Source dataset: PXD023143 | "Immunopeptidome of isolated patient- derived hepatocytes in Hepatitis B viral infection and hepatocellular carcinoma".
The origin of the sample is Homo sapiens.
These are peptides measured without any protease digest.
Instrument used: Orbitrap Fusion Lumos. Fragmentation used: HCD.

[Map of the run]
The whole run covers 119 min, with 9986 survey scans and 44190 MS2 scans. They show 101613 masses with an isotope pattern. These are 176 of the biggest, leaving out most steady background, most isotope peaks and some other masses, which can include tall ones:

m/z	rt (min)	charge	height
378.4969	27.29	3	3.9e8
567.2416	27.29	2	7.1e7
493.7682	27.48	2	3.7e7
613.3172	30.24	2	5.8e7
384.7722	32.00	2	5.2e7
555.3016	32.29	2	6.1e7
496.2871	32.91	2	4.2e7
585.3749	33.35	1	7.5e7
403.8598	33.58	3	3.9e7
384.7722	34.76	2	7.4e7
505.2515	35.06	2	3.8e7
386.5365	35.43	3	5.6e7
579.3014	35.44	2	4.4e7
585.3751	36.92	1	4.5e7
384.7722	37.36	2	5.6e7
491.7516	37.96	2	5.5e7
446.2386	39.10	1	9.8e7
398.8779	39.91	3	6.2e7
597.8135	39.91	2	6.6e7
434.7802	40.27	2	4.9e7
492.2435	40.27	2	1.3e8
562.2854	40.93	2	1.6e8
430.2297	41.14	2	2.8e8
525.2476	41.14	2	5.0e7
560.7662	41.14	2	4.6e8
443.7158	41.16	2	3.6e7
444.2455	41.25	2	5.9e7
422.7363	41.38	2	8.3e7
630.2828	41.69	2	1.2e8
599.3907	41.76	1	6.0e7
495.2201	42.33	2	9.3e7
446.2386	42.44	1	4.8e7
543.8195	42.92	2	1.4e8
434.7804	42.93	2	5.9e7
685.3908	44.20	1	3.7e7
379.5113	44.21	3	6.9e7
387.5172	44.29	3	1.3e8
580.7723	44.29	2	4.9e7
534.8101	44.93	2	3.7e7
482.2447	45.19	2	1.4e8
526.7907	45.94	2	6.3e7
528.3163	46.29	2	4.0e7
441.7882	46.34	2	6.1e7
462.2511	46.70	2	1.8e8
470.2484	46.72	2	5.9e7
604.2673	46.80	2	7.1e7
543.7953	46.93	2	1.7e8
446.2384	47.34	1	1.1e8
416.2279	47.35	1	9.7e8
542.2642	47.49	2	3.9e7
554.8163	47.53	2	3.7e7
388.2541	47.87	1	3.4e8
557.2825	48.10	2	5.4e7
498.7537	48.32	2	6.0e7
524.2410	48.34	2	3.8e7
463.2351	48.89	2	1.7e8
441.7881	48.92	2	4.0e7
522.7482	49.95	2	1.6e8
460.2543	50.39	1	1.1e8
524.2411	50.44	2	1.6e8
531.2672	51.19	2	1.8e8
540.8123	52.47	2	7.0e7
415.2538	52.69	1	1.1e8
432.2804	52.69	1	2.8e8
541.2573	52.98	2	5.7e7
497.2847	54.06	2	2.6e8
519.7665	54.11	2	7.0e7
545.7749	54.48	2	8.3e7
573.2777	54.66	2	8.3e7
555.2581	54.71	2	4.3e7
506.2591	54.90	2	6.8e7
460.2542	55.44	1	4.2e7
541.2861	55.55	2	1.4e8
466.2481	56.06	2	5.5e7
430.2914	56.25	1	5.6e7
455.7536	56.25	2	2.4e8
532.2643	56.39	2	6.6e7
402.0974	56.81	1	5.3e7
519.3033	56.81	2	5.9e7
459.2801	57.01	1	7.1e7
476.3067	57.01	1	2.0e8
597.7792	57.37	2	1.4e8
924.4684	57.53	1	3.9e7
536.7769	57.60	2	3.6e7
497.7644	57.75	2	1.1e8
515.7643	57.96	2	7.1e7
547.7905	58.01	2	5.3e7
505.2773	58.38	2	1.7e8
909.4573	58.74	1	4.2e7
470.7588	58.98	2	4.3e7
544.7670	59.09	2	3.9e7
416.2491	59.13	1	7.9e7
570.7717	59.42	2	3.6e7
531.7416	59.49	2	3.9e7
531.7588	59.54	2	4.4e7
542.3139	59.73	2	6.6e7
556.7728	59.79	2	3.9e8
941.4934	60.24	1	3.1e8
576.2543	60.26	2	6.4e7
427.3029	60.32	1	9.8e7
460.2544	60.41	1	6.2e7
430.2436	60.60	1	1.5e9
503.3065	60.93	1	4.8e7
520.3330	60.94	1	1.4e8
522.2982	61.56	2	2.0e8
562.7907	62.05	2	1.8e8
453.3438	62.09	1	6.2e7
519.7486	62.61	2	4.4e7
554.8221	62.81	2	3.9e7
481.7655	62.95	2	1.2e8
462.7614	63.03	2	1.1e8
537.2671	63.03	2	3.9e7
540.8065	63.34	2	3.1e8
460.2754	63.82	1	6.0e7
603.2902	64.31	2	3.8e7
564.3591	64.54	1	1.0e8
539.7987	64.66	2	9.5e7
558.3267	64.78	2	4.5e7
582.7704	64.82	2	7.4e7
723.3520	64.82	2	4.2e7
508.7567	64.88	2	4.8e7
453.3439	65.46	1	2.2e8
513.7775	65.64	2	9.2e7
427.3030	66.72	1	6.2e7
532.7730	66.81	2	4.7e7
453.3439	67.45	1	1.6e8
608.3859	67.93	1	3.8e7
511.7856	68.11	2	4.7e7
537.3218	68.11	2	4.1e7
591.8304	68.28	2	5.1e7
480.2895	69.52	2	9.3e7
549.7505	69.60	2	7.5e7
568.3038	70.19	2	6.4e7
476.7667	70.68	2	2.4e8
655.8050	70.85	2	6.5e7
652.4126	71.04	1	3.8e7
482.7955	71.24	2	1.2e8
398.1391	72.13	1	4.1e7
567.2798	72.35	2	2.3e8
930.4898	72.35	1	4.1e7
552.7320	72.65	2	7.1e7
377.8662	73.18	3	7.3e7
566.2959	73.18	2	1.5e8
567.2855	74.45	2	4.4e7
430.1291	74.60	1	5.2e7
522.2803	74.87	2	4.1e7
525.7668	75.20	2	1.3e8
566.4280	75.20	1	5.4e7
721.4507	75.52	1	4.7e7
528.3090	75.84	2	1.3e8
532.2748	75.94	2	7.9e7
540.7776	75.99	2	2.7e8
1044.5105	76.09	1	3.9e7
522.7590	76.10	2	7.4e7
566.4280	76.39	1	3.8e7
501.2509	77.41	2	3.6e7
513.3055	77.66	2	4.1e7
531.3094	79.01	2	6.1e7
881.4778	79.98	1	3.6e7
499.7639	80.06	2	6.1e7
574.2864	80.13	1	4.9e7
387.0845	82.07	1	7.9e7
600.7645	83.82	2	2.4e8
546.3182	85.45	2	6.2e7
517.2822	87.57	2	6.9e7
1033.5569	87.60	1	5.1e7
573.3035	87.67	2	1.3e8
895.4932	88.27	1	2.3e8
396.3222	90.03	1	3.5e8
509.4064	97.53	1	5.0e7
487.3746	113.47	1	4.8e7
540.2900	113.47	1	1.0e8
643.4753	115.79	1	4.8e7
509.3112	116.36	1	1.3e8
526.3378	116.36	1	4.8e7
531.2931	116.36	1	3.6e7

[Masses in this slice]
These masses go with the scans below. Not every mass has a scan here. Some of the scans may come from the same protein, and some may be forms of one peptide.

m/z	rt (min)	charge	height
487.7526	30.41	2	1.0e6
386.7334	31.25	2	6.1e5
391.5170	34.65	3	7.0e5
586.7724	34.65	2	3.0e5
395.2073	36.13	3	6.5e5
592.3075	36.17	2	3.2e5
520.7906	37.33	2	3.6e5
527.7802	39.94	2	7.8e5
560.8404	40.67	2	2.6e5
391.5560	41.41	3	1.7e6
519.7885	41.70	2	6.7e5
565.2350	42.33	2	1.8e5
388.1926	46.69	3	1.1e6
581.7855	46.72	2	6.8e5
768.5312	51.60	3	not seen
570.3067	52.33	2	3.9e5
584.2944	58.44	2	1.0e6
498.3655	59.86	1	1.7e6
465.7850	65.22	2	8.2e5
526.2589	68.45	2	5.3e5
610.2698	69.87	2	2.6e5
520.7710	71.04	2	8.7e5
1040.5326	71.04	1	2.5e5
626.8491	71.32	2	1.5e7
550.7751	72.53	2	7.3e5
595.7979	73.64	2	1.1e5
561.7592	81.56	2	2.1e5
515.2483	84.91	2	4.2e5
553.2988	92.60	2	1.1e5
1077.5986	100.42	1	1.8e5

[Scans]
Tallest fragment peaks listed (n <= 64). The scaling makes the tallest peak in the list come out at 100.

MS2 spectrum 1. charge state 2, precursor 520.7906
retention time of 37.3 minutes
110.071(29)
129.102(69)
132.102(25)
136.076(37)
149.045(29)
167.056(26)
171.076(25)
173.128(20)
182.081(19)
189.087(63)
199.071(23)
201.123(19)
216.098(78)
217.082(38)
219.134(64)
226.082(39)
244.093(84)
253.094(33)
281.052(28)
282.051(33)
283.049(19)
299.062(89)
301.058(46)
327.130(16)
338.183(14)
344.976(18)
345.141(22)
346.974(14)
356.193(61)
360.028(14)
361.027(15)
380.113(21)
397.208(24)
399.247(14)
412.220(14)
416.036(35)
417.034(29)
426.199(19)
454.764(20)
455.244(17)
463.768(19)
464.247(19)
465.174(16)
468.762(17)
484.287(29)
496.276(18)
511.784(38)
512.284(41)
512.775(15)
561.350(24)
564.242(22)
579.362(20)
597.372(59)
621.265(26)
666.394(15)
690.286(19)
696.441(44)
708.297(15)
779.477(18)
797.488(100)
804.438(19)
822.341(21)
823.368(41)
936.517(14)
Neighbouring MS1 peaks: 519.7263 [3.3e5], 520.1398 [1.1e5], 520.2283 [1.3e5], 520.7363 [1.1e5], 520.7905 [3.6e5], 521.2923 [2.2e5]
Peptide call: NETVLKHSL (99%)
Protein: Exocyst complex component 6 (EXOC6, Q8TAG9)
Annotation:
ion	m/z
immonium H	110.071
y1+	132.102
y2-H2O+	201.123
a2+	216.098
y2+	219.134
b2-H2O+	226.082
b2+	244.093
b3-H2O+	327.130
y3-H2O+	338.183
b3+	345.141
y3+	356.193
y7++	399.247
b4-H2O+	426.199
y8-H2O++	454.764
b8++	455.244
y8++	463.768
y4+	484.287
p-H2O++	511.784
p-H2O++ isotope	512.284
y5-H2O+	579.362
y5+	597.372
y6+	696.441
y7-H2O+	779.477
y7+	797.488
b7-H2O+	804.438

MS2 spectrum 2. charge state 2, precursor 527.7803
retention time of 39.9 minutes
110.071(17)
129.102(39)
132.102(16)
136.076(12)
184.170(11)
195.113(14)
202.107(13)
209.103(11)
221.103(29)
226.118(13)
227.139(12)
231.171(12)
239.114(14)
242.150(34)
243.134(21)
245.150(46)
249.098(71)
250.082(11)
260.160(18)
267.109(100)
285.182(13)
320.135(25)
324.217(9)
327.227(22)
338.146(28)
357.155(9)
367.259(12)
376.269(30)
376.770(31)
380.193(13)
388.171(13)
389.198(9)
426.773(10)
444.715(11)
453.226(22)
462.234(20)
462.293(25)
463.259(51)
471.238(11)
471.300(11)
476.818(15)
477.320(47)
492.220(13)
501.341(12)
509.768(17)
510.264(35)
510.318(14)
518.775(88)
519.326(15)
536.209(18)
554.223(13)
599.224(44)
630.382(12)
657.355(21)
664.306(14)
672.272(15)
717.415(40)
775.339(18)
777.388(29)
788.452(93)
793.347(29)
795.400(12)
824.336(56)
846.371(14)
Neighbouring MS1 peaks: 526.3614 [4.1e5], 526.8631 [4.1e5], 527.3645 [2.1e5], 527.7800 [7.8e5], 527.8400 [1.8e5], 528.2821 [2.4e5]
Peptide call: EHASEKLQL (99%)
Protein: Mitofusin-2 (MFN2, O95140)
Annotation:
ion	m/z
immonium H	110.071
y1+	132.102
internal HA	209.103
a2+	239.114
y2-H2O+	242.150
y2-NH3+	243.134
b2-H2O+	249.098
y2+	260.160
b2+	267.109
b3-H2O+	320.135
b3+	338.146
b7-H2O++	389.198
b8-H2O++	453.226
b8++	462.234
y8++	463.259
y4+	501.341
p-H2O++	518.775
b5-H2O+	536.209
b5+	554.223
y5+	630.382
b6-H2O+	664.306
y6+	717.415
b7-H2O+	777.388
y7+	788.452
b7+	795.400

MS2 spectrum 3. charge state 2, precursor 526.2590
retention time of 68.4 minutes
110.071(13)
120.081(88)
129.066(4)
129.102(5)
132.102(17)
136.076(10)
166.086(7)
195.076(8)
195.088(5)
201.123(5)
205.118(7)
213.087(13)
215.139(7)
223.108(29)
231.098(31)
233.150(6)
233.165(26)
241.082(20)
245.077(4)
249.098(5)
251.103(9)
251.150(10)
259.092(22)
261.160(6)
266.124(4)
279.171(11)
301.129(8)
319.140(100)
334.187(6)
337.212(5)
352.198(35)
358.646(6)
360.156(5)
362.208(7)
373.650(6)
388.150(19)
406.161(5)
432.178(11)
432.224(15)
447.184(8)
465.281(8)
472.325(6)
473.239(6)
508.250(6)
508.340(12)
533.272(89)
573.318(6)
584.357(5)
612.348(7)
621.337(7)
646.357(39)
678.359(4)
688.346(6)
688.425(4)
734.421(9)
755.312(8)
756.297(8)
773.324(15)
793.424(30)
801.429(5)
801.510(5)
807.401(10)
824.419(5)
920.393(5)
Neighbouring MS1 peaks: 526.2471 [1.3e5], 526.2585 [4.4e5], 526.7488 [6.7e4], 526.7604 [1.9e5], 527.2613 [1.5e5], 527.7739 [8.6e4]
Peptide call: EEFITIHY (99%)
Protein: Corticotropin-releasing factor-binding protein (CRHBP, P24387)
Annotation:
ion	m/z
immonium H	110.071
immonium F	120.081
immonium Y	136.076
internal IT	215.139
a2+	231.098
internal FI-CO	233.165
b2-H2O+	241.082
internal IH	251.150
b2+	259.092
internal FI	261.160
y2-H2O+	301.129
y2+	319.140
internal TIH-H2O	334.187
internal TIH	352.198
internal FIT	362.208
b3-H2O+	388.150
b3+	406.161
y3+	432.224
internal ITIH	465.281
y4+	533.272
y5+	646.357
y6+	793.424

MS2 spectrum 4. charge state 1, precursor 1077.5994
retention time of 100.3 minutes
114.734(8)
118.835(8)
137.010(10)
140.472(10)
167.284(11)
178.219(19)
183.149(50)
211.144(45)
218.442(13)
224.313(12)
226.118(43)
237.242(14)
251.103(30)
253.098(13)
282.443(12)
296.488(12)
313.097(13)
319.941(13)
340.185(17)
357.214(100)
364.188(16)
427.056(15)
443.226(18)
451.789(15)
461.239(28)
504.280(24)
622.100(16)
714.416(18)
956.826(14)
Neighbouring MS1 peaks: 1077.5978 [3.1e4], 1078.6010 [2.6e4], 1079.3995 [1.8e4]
Peptide call: SYIPLFPQL (50%) or SYIPIFPQL (50%)
The I/L forms fit the peaks equally well.
Protein: Very-long-chain (3R)-3-hydroxyacyl-CoA dehydratase 1 (HACD1, B0YJ81) (or a close relative)
Annotation (best match):
ion	m/z
b2+	251.103
y3+	357.214
b3+	364.188
b4-H2O+	443.226
b4+	461.239
y4+	504.280
y6+	714.416

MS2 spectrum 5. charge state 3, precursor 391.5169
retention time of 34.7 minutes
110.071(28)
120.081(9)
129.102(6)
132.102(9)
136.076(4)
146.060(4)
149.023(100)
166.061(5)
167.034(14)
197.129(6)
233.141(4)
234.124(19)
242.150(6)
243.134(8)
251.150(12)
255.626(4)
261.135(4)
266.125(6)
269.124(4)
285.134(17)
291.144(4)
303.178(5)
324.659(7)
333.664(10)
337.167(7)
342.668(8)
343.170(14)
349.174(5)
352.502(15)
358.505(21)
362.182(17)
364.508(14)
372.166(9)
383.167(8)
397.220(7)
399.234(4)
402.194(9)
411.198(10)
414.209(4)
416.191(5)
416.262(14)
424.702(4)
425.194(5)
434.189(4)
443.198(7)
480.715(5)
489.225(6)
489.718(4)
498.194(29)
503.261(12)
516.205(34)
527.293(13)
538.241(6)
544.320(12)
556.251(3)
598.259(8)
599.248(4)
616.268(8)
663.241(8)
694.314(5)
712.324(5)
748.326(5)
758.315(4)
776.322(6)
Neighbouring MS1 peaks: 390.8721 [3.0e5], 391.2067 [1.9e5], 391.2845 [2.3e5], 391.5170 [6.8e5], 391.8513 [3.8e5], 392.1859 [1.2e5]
Peptide call: ERDDM(+15.99)IHQL (99%)
Protein: Nuclear pore complex protein Nup205 (NUP205, Q92621)
Annotation:
ion	m/z
immonium H	110.071
y1+	132.102
y2-H2O+	242.150
y2-NH3+	243.134
b2-NH3+	269.124
b3-H2O+	383.167
y3+	397.220
b4-H2O+	498.194
b4+	516.205
b5+	663.241
b6-CH4SO+	712.324
a6+	748.326
b6-H2O+	758.315
b6+	776.322
Probably co-isolated: FHSPSAQQRL (3+, m/z 390.87): b2+ 285.134, b3+ 372.166, y3+ 416.262, y4+ 544.320, b5+ 556.251

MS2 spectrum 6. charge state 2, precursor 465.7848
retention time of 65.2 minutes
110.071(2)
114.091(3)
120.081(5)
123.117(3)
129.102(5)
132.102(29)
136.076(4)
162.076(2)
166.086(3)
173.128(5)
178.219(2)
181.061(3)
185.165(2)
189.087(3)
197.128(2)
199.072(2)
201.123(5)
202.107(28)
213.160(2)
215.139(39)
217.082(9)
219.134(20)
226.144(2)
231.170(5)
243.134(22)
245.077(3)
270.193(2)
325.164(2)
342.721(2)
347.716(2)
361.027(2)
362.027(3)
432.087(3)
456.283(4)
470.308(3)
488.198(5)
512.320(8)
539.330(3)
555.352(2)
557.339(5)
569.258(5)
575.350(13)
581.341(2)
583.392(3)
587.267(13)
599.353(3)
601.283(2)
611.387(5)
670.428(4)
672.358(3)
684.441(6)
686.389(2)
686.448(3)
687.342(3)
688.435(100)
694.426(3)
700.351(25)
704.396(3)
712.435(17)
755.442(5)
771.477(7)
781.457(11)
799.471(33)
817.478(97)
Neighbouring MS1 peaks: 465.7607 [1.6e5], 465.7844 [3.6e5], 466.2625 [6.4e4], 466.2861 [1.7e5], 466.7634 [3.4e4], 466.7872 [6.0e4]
Peptide call: IELRVTSL (99%)
Protein: Nuclear pore complex protein Nup205 (NUP205, Q92621)
Annotation:
ion	m/z
y1-H2O+	114.091
y1+	132.102
internal TS	189.087
y2-H2O+	201.123
a2+	215.139
y2+	219.134
b2+	243.134
internal LR	270.193
b6-H2O++	347.716
internal LRVT	470.308
b4+	512.320
y5-H2O+	557.339
y5+	575.350
a5+	583.392
b5+	611.387
y6-H2O+	670.428
a6+	684.441
y6+	688.435
b6-H2O+	694.426
b6+	712.435
a7+	771.477
b7-H2O+	781.457
b7+	799.471
y7+	817.478

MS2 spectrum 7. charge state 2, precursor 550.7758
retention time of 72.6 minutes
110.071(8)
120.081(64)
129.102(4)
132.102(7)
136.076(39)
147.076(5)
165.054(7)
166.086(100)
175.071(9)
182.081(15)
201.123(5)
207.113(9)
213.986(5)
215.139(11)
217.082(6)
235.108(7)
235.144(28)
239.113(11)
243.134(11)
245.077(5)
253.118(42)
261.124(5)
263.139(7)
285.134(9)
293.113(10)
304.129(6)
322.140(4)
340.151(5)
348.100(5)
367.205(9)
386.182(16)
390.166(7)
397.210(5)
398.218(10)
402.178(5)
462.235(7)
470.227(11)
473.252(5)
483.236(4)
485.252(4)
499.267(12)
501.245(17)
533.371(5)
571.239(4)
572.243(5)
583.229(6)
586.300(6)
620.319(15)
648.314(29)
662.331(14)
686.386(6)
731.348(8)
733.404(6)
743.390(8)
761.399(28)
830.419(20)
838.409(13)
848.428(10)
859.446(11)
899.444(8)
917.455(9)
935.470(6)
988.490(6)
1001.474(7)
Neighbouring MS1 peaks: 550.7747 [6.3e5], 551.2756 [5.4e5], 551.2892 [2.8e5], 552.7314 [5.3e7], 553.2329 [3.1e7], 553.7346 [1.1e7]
Peptide call: VYTHFLSSF (99%)
Protein: Kidney mitochondrial carrier protein 1 (SLC25A30, Q5SVS4)
Annotation:
ion	m/z
immonium H	110.071
immonium F	120.081
immonium Y	136.076
internal SS-CO	147.076
y1+	166.086
internal SS	175.071
internal LS	201.123
y2-H2O+	235.108
a2+	235.144
internal TH	239.113
y2+	253.118
b2+	263.139
internal HF	285.134
y3-H2O+	322.140
y3+	340.151
internal THF	386.182
internal HFL	398.218
internal YTH	402.178
a4+	473.252
b4-H2O+	483.236
internal HFLS	485.252
internal THFL	499.267
b4+	501.245
a5+	620.319
b5+	648.314
a6+	733.404
b6-H2O+	743.390
b6+	761.399
b7-H2O+	830.419
y7+	838.409
b7+	848.428
b8-H2O+	917.455
b8+	935.470
y8+	1001.474

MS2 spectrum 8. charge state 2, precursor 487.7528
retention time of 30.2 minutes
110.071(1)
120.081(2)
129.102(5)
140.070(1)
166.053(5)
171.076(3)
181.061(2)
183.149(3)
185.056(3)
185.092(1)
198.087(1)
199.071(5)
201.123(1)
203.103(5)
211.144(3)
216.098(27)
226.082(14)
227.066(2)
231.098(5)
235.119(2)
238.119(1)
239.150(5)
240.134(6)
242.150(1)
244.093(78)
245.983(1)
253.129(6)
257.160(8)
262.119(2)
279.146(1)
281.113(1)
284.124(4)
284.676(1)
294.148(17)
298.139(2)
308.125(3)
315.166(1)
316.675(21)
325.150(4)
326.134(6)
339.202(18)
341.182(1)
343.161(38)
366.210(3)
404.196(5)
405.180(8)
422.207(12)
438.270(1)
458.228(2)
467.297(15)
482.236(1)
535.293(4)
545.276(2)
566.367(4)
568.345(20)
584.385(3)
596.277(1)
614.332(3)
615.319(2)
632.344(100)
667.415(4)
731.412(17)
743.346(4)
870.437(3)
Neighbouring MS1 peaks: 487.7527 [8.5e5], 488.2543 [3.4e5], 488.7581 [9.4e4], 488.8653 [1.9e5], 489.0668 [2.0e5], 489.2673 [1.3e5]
Peptide call: NEVPIQKM(+15.99) (99%)
Protein: Glycine amidinotransferase, mitochondrial (GATM, P50440)
Annotation:
ion	m/z
y1+	166.053
internal PI-CO	183.149
internal PI	211.144
a2+	216.098
b2-H2O+	226.082
b2-NH3+	227.066
internal IQ	242.150
b2+	244.093
internal QK	257.160
y5-CH4SO++	284.676
y2+	294.148
a3+	315.166
y5++	316.675
b3-H2O+	325.150
b3-NH3+	326.134
internal PIQ	339.202
b3+	343.161
y6++	366.210
y3-H2O+	404.196
y3-NH3+	405.180
y3+	422.207
internal VPIQ	438.270
internal PIQK	467.297
y4+	535.293
y5-CH4SO+	568.345
y5-NH3+	615.319
y5+	632.344
y6-CH4SO+	667.415
y6+	731.412

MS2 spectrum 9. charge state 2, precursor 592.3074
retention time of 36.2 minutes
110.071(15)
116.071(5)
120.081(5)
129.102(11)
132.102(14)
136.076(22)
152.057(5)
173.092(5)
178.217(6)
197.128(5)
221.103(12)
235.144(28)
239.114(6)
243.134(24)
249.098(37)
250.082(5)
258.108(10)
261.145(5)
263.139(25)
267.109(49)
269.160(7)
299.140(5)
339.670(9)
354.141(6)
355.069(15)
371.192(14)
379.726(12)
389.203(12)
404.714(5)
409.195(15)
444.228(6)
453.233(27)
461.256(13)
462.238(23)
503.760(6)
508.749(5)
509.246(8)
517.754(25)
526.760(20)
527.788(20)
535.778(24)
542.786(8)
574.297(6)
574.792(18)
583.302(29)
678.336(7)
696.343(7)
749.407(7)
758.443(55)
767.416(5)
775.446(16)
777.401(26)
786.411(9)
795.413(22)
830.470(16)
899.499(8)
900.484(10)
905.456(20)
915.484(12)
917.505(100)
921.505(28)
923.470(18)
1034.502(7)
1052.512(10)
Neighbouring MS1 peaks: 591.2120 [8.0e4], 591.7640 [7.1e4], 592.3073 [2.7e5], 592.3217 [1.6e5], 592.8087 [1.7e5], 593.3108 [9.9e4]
Peptide call: EHSSRVVQEL (99%)
Protein: DNA-directed DNA/RNA polymerase mu (POLM, Q9NP87)
Annotation:
ion	m/z
immonium H	110.071
y1+	132.102
a2+	239.114
y2-H2O+	243.134
b2-H2O+	249.098
internal QE	258.108
y2+	261.145
b2+	267.109
b5++	299.140
b6-H2O++	339.670
b3+	354.141
y3-H2O+	371.192
y3+	389.203
b8-H2O++	453.233
b8++	462.238
b9-H2O++	517.754
b9++	526.760
y9++	527.788
p-H2O++	583.302
b6-H2O+	678.336
b6+	696.343
a7+	767.416
b7-H2O+	777.401
b7+	795.413
y7+	830.470
y8-H2O+	899.499
y8-NH3+	900.484
b8-H2O+	905.456
y8+	917.505
b8+	923.470
b9-H2O+	1034.502
b9+	1052.512

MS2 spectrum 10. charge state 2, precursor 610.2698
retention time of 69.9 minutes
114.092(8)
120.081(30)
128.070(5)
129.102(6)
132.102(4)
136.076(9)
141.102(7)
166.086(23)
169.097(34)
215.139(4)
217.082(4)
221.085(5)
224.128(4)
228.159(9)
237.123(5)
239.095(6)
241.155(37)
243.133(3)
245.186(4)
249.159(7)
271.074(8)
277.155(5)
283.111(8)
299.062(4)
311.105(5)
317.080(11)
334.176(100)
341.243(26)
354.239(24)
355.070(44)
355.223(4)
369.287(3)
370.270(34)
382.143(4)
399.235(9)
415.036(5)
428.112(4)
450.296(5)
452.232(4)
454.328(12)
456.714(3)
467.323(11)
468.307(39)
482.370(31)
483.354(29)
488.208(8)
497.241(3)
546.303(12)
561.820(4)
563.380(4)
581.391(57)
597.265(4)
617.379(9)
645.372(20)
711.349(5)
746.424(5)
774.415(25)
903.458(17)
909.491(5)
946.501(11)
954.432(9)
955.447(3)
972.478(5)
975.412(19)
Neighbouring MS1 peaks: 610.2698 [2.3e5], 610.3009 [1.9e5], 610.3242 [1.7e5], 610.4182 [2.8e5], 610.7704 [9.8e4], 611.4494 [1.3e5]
Peptide call: unassigned

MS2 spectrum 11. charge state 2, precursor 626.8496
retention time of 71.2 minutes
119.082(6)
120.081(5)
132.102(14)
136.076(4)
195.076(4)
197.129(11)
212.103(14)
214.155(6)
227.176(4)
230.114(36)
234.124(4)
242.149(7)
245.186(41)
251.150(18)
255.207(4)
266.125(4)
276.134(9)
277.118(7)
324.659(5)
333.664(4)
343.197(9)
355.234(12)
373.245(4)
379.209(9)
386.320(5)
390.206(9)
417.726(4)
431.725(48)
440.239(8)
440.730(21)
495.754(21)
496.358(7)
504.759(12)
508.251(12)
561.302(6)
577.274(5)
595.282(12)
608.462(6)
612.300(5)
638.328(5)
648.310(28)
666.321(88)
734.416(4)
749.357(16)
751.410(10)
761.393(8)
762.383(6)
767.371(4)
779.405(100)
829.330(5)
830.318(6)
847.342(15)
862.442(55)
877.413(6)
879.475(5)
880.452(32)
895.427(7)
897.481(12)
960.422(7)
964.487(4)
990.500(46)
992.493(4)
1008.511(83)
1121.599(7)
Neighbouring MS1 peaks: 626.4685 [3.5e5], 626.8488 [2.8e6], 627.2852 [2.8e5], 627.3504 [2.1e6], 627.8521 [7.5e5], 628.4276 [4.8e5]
Peptide call: IHQESALTQLL (99%)
Protein: Transmembrane protein 176B (TMEM176B, Q3YBM2)
Annotation:
ion	m/z
y1+	132.102
internal TQ-H2O	212.103
internal QL-CO	214.155
y2-H2O+	227.176
internal TQ	230.114
internal QL	242.149
y2+	245.186
b2+	251.150
internal HQ	266.125
b6-H2O++	324.659
b6++	333.664
internal LTQ	343.197
y3-H2O+	355.234
y3+	373.245
b3+	379.209
b7++	390.206
b8-H2O++	431.725
b8++	440.730
b9-H2O++	495.754
b9++	504.759
b4+	508.251
b10++	561.302
b5-H2O+	577.274
b5+	595.282
a6+	638.328
b6-H2O+	648.310
b6+	666.321
a7+	751.410
b7-H2O+	761.393
b7-NH3+	762.383
b7+	779.405
b8-H2O+	862.442
b8+	880.452
b9-H2O+	990.500
b9+	1008.511
b10+	1121.599

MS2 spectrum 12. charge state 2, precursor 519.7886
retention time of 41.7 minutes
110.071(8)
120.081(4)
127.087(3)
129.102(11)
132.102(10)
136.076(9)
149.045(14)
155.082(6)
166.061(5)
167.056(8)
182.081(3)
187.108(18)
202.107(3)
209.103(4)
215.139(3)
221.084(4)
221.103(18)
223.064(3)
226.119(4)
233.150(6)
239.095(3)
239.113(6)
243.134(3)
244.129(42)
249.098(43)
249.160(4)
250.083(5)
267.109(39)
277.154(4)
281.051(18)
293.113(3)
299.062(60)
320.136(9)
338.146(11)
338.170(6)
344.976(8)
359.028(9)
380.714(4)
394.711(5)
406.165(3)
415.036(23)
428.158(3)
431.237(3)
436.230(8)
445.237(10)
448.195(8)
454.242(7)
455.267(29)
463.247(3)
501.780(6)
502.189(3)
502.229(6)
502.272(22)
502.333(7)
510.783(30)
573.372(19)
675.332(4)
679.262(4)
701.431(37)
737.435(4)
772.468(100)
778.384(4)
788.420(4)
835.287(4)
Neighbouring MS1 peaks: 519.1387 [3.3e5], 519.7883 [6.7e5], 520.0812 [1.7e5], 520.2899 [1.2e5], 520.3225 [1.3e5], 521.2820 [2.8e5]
Peptide call: EHAQARLTL (99%)
Protein: Furin (FURIN, P09958)
Annotation:
ion	m/z
immonium H	110.071
y1+	132.102
internal HA	209.103
y2-H2O+	215.139
y2+	233.150
a2+	239.113
b2-H2O+	249.098
b2+	267.109
b3-H2O+	320.136
b3+	338.146
b6-H2O++	338.170
b7-H2O++	394.711
b8-H2O++	445.237
b4-H2O+	448.195
b8++	454.242
y8++	455.267
y4+	502.333
p-H2O++	510.783
y5+	573.372
b6-H2O+	675.332
y6+	701.431
y7+	772.468
b7-H2O+	788.420

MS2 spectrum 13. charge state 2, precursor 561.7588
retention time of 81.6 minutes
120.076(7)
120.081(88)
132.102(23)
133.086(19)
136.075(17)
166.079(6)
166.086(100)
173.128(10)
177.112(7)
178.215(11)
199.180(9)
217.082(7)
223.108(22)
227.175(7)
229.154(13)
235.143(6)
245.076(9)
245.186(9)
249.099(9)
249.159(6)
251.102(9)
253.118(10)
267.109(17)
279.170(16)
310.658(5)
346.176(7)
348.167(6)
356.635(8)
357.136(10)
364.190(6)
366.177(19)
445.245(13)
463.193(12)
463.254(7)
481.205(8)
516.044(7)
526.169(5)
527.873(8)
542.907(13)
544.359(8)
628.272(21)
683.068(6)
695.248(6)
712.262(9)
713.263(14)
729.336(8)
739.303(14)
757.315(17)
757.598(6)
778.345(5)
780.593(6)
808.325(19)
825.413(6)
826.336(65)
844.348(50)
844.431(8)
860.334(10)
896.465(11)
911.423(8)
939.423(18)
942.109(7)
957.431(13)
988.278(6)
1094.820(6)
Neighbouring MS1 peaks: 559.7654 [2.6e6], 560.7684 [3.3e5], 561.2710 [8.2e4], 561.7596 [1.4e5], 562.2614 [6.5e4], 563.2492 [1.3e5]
Peptide call: EHVDFESLF (99%)
Protein: DENN domain-containing protein 2A (DENND2A, Q9ULE3)
Annotation:
ion	m/z
immonium F	120.081
y1+	166.086
internal ES	217.082
b2-H2O+	249.099
b2+	267.109
y2+	279.170
b3-H2O+	348.167
b3+	366.177
b4-H2O+	463.193
b4+	481.205
b5+	628.272
b6-H2O+	739.303
b6+	757.315
b7-H2O+	826.336
b7+	844.348
b8-H2O+	939.423
b8+	957.431

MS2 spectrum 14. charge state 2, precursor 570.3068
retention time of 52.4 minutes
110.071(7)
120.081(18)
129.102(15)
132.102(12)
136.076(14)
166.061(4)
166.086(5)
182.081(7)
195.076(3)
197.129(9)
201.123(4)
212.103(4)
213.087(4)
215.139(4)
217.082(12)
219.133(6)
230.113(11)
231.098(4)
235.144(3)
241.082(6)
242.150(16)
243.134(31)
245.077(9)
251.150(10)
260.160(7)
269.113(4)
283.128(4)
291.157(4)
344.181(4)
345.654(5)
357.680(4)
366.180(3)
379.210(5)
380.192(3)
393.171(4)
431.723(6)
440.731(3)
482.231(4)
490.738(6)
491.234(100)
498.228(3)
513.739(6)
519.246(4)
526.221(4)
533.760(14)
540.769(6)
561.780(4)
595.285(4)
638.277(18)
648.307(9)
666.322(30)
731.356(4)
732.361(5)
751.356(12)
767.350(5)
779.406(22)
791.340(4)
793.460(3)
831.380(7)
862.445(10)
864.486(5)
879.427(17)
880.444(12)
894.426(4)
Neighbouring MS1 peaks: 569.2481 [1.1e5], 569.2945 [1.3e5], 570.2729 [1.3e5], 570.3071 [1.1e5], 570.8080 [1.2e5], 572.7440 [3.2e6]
Relative to scan 11, the neutral mass is about 113.09 Da lighter. Shared peaks include scan 11's b2+, b3+, b5+, b6+, b7+, b8++ and y1+. Moved by the same mass: that scan's y3+ to 260.160 (y2+ here).
Peptide call: IHQESALTQL (99%)
Protein: Transmembrane protein 176B (TMEM176B, Q3YBM2)
Annotation:
ion	m/z
immonium H	110.071
y1+	132.102
internal LT-H2O	197.129
internal TQ-H2O	212.103
internal LT	215.139
internal ES	217.082
internal TQ	230.113
y2-H2O+	242.150
y2-NH3+	243.134
b2+	251.150
y2+	260.160
y3-NH3+	344.181
b3+	379.210
b8-H2O++	431.723
b8++	440.731
b5+	595.285
b6-H2O+	648.307
b6+	666.322
b7+	779.406
b8-H2O+	862.445

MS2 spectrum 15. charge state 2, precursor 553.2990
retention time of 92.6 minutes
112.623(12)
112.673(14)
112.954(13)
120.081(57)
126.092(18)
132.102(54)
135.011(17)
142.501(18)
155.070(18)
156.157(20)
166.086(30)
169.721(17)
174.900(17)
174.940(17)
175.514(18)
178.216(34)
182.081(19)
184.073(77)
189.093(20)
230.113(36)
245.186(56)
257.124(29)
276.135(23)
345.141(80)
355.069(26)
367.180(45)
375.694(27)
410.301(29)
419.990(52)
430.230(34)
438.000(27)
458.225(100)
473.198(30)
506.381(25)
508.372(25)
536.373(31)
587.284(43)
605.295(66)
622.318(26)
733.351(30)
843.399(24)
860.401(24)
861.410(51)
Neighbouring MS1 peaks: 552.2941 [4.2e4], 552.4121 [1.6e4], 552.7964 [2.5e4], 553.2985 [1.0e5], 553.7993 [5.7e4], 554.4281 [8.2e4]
Peptide call: TQDIFQQLL (99%)
Protein: Methionine--tRNA ligase, cytoplasmic (MARS1, P56192)
Annotation:
ion	m/z
immonium F	120.081
y1+	132.102
b2+	230.113
y2+	245.186
internal QQ	257.124
internal FQ	276.135
b3+	345.141
a4+	430.230
b4+	458.225
b5-H2O+	587.284
b5+	605.295
b6+	733.351
b7-H2O+	843.399
b7+	861.410

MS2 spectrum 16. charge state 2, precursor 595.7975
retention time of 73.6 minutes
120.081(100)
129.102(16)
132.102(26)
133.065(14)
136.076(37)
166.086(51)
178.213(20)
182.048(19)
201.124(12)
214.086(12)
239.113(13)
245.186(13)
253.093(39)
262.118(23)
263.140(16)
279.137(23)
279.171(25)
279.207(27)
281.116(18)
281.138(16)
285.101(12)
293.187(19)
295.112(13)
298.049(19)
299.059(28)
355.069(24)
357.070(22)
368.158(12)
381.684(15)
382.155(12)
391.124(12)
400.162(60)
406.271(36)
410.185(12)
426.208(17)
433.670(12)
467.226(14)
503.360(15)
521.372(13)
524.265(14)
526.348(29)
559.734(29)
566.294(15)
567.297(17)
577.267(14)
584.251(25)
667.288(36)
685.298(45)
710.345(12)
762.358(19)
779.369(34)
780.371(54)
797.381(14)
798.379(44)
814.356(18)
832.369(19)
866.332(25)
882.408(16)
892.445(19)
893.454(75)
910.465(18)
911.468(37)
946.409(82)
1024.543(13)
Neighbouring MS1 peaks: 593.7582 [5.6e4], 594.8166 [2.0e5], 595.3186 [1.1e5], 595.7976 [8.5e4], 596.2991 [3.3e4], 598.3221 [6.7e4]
Peptide call: M(+15.99)HIDATFNII (99%)
Protein: Glycine amidinotransferase, mitochondrial (GATM, P50440)
Annotation:
ion	m/z
immonium F	120.081
y1+	132.102
y2+	245.186
b2+	285.101
b5+	584.251
b6-H2O+	667.288
b6+	685.298
b7-H2O+	814.356
b7+	832.369
b8-CH4SO+	882.408
b8+	946.409
Probably co-isolated: THEVVGSSLLF (2+, m/z 594.82): y1+ 166.086, b2+ 239.113, y2+ 279.171, b3+ 368.158, b4+ 467.226, b5+ 566.294, b7+ 710.345, b8+ 797.381, b9+ 910.465

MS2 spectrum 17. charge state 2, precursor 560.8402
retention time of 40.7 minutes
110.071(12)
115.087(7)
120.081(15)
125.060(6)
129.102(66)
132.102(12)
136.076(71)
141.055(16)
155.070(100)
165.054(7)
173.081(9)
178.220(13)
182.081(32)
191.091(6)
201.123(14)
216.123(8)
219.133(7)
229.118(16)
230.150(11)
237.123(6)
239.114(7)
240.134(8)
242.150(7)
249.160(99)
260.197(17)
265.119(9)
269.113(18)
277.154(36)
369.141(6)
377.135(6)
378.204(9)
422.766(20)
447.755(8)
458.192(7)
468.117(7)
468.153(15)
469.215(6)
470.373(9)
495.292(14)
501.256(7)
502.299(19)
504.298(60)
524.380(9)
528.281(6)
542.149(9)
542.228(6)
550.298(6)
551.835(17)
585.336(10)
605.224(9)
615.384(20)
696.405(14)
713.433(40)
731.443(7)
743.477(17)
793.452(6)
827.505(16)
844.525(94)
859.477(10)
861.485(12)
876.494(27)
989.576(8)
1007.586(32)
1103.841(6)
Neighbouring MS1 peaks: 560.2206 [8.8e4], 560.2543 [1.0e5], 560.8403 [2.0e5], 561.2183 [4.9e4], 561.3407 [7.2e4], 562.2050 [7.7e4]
Peptide call: IYTKLNQKI (99%)
Protein: Exocyst complex component 6 (EXOC6, Q8TAG9)
Annotation:
ion	m/z
y1+	132.102
immonium Y	136.076
internal TK	230.150
internal YT-CO	237.123
a2+	249.160
y2+	260.197
internal YT	265.119
b2+	277.154
b3+	378.204
y7++	422.766
b8++	495.292
y4+	502.299
y8++	504.298
p-H2O++	551.835
y5+	615.384
y6+	743.477
y7-NH3+	827.505
y7+	844.525
b7+	861.485
b8+	989.576
y8+	1007.586

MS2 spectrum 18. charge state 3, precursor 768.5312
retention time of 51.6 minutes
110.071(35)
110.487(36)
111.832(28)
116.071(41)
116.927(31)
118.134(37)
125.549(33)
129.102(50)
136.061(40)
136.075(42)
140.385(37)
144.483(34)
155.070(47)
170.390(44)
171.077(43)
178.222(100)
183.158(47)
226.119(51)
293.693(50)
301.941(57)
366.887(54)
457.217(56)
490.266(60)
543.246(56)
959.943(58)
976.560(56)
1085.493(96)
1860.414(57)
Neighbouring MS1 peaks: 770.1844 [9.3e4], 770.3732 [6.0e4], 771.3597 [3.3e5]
Peptide call: no peptide assigned

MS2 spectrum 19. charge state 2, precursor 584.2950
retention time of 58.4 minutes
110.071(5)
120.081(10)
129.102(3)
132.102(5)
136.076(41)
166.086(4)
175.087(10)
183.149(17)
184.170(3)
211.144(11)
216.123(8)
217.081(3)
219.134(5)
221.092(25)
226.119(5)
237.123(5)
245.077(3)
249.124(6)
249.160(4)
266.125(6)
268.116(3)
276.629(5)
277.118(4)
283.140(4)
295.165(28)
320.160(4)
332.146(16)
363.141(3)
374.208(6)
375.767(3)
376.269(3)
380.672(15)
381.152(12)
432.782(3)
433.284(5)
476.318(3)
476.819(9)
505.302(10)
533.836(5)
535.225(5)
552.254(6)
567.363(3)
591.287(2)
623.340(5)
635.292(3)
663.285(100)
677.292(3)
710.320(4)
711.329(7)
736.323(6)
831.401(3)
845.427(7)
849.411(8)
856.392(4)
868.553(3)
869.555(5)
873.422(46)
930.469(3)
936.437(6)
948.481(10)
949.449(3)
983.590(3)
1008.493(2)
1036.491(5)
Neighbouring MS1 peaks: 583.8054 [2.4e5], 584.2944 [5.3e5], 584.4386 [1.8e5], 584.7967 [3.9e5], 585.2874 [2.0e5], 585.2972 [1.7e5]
Peptide call: HQDPGQPLYI (99%)
Protein: C-myc promoter-binding protein (DENND4A, Q7Z401)
Annotation:
ion	m/z
immonium H	110.071
y1+	132.102
immonium Y	136.076
internal PL-CO	183.149
internal PL	211.144
internal QP	226.119
b2+	266.125
b5++	268.116
internal PGQ	283.140
y2+	295.165
b6++	332.146
b3-H2O+	363.141
internal PLY	374.208
b7++	380.672
b3+	381.152
y4+	505.302
b5+	535.225
a6+	635.292
b6+	663.285
a8+	845.427
b8-NH3+	856.392
b8+	873.422
a9+	1008.493
b9+	1036.491

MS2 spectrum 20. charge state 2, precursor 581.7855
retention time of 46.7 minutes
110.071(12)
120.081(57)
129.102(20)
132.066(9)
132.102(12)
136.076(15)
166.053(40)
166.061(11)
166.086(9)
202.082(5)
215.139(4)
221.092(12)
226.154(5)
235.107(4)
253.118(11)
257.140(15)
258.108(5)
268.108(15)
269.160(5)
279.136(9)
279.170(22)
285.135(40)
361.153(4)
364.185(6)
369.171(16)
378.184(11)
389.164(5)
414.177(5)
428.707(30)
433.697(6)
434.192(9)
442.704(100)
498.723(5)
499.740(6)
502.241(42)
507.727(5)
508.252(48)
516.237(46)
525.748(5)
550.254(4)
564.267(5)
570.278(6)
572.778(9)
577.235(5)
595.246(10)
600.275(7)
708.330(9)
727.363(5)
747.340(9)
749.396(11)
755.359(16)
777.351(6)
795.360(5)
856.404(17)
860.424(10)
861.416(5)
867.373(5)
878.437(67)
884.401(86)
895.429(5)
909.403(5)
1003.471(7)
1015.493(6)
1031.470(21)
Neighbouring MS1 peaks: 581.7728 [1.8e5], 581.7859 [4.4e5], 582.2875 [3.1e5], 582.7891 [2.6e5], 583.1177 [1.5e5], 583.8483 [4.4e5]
Peptide call: FHERGQEFL (99%)
Protein: Prolyl 4-hydroxylase subunit alpha-2 (P4HA2, O15460)
Annotation:
ion	m/z
immonium H	110.071
immonium F	120.081
y1+	132.102
a2+	257.140
internal QE	258.108
y2+	279.170
b2+	285.135
b6++	378.184
b3+	414.177
b7-H2O++	433.697
b7-NH3++	434.192
b7++	442.704
y8-NH3++	499.740
b8-NH3++	507.727
y8++	508.252
b8++	516.237
b4+	570.278
p-H2O++	572.778
a6+	727.363
y6+	749.396
b6+	755.359
a7+	856.404
y7-H2O+	860.424
y7-NH3+	861.416
b7-NH3+	867.373
y7+	878.437
b7+	884.401
a8+	1003.471
y8+	1015.493
b8+	1031.470

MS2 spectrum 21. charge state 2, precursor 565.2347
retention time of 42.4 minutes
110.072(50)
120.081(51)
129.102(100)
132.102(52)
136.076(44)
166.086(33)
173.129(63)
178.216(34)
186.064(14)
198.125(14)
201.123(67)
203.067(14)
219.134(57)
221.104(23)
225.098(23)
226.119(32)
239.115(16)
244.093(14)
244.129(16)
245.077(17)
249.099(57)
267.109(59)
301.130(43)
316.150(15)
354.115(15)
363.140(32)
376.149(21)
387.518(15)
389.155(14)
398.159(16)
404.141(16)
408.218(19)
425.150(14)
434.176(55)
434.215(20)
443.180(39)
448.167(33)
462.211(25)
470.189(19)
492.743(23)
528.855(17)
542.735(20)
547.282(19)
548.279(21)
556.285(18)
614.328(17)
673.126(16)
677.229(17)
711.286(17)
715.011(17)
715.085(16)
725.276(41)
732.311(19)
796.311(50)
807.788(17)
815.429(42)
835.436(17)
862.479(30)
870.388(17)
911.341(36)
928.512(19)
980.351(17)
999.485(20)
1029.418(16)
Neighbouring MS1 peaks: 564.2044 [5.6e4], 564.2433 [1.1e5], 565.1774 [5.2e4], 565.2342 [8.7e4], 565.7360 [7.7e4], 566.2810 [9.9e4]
Peptide call: YHM(+15.99)YNADSI (99%)
Protein: SLIT-ROBO Rho GTPase-activating protein 2 (SRGAP2, O75044) (or a close relative)
Annotation:
ion	m/z
immonium H	110.072
y1+	132.102
immonium Y	136.076
y2-H2O+	201.123
y2+	219.134
b2+	301.130
y3-H2O+	316.150
b5++	363.140
internal M(+15.99)YN	425.150
b3+	448.167
b5+	725.276
b6-CH4SO+	732.311
b6+	796.311
b7+	911.341
b8-H2O+	980.351

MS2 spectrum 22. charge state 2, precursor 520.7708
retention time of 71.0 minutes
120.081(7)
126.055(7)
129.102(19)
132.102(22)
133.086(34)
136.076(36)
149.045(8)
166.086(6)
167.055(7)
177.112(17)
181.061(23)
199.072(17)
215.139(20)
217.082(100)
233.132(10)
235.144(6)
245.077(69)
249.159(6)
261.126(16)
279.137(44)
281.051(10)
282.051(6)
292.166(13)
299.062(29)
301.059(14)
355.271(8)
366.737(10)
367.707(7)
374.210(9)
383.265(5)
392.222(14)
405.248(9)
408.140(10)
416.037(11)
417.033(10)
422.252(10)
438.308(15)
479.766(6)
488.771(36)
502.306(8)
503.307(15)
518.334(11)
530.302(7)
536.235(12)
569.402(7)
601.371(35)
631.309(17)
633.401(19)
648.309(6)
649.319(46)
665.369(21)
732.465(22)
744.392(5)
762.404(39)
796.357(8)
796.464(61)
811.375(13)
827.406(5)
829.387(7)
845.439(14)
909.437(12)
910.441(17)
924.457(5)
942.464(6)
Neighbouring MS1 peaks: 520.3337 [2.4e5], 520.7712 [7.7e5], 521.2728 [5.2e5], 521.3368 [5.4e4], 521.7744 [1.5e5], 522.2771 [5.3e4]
Peptide call: DEYKIIM(+15.99)L (99%)
Protein: Pecanex-like protein 3 (PCNX3, Q9H6A9)
Annotation:
ion	m/z
y1+	132.102
immonium Y	136.076
y2-CH4SO+	215.139
a2+	217.082
b2+	245.077
y2-H2O+	261.126
y2+	279.137
internal YK	292.166
internal KII	355.271
y3-H2O+	374.210
y3+	392.222
internal YKI	405.248
b3+	408.140
p-CH4SO++	488.771
internal KIIM(+15.99)	502.306
internal YKII	518.334
b4+	536.235
y5-CH4SO+	569.402
b5-H2O+	631.309
y5+	633.401
b5+	649.319
y6-CH4SO+	732.465
b6-H2O+	744.392
b6+	762.404
y6+	796.464
b7-CH4SO+	845.439
b7+	909.437

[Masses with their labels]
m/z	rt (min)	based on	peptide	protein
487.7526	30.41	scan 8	NEVPIQKM(+15.99)	GATM
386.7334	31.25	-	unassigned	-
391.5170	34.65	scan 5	ERDDM(+15.99)IHQL	NUP205
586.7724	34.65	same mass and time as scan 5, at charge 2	ERDDM(+15.99)IHQL	NUP205
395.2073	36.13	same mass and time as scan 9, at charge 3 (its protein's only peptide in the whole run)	EHSSRVVQEL	POLM (rests on one peptide)
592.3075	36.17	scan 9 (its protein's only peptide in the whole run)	EHSSRVVQEL	POLM (rests on one peptide)
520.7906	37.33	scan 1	NETVLKHSL	EXOC6
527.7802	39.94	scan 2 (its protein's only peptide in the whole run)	EHASEKLQL	MFN2 (rests on one peptide)
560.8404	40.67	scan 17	IYTKLNQKI	EXOC6
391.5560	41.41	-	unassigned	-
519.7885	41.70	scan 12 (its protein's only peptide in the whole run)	EHAQARLTL	FURIN (rests on one peptide)
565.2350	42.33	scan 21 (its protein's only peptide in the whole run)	YHM(+15.99)YNADSI	SRGAP2 (or a close relative) (rests on one peptide)
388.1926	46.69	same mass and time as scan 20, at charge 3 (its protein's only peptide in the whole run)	FHERGQEFL	P4HA2 (rests on one peptide)
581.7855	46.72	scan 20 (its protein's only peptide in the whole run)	FHERGQEFL	P4HA2 (rests on one peptide)
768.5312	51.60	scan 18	unassigned	-
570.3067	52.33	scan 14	IHQESALTQL	TMEM176B
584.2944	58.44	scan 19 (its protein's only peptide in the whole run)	HQDPGQPLYI	DENND4A (rests on one peptide)
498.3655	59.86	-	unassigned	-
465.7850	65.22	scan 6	IELRVTSL	NUP205
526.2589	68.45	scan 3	EEFITIHY	CRHBP
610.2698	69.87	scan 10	unassigned	-
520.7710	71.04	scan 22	DEYKIIM(+15.99)L	PCNX3
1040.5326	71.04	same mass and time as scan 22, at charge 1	DEYKIIM(+15.99)L	PCNX3
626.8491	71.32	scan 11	IHQESALTQLL	TMEM176B
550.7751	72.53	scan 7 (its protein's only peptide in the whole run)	VYTHFLSSF	SLC25A30 (rests on one peptide)
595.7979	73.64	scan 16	M(+15.99)HIDATFNII	GATM
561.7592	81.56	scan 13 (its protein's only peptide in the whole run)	EHVDFESLF	DENND2A (rests on one peptide)
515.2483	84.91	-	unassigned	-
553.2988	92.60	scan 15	TQDIFQQLL	MARS1
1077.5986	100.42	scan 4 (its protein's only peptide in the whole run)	SYIPLFPQL (I or L uncertain)	HACD1 (or a close relative) (rests on one peptide)

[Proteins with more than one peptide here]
- Scans 1 and 17: 2 peptides of Exocyst complex component 6 (EXOC6, Q8TAG9). These scans cover residues 256-264 and 601-609 of its 804 residues.
- Scans 5 and 6: 2 peptides of Nuclear pore complex protein Nup205 (NUP205, Q92621). These scans cover residues 290-298 and 1122-1129 of its 2012 residues.
- Scans 8 and 16: 2 peptides of Glycine amidinotransferase, mitochondrial (GATM, P50440). These scans cover residues 302-311 and 375-382 of its 423 residues.
- Scans 11 and 14: 2 peptides of Transmembrane protein 176B (TMEM176B, Q3YBM2). These scans cover residues 27-37 of its 270 residues.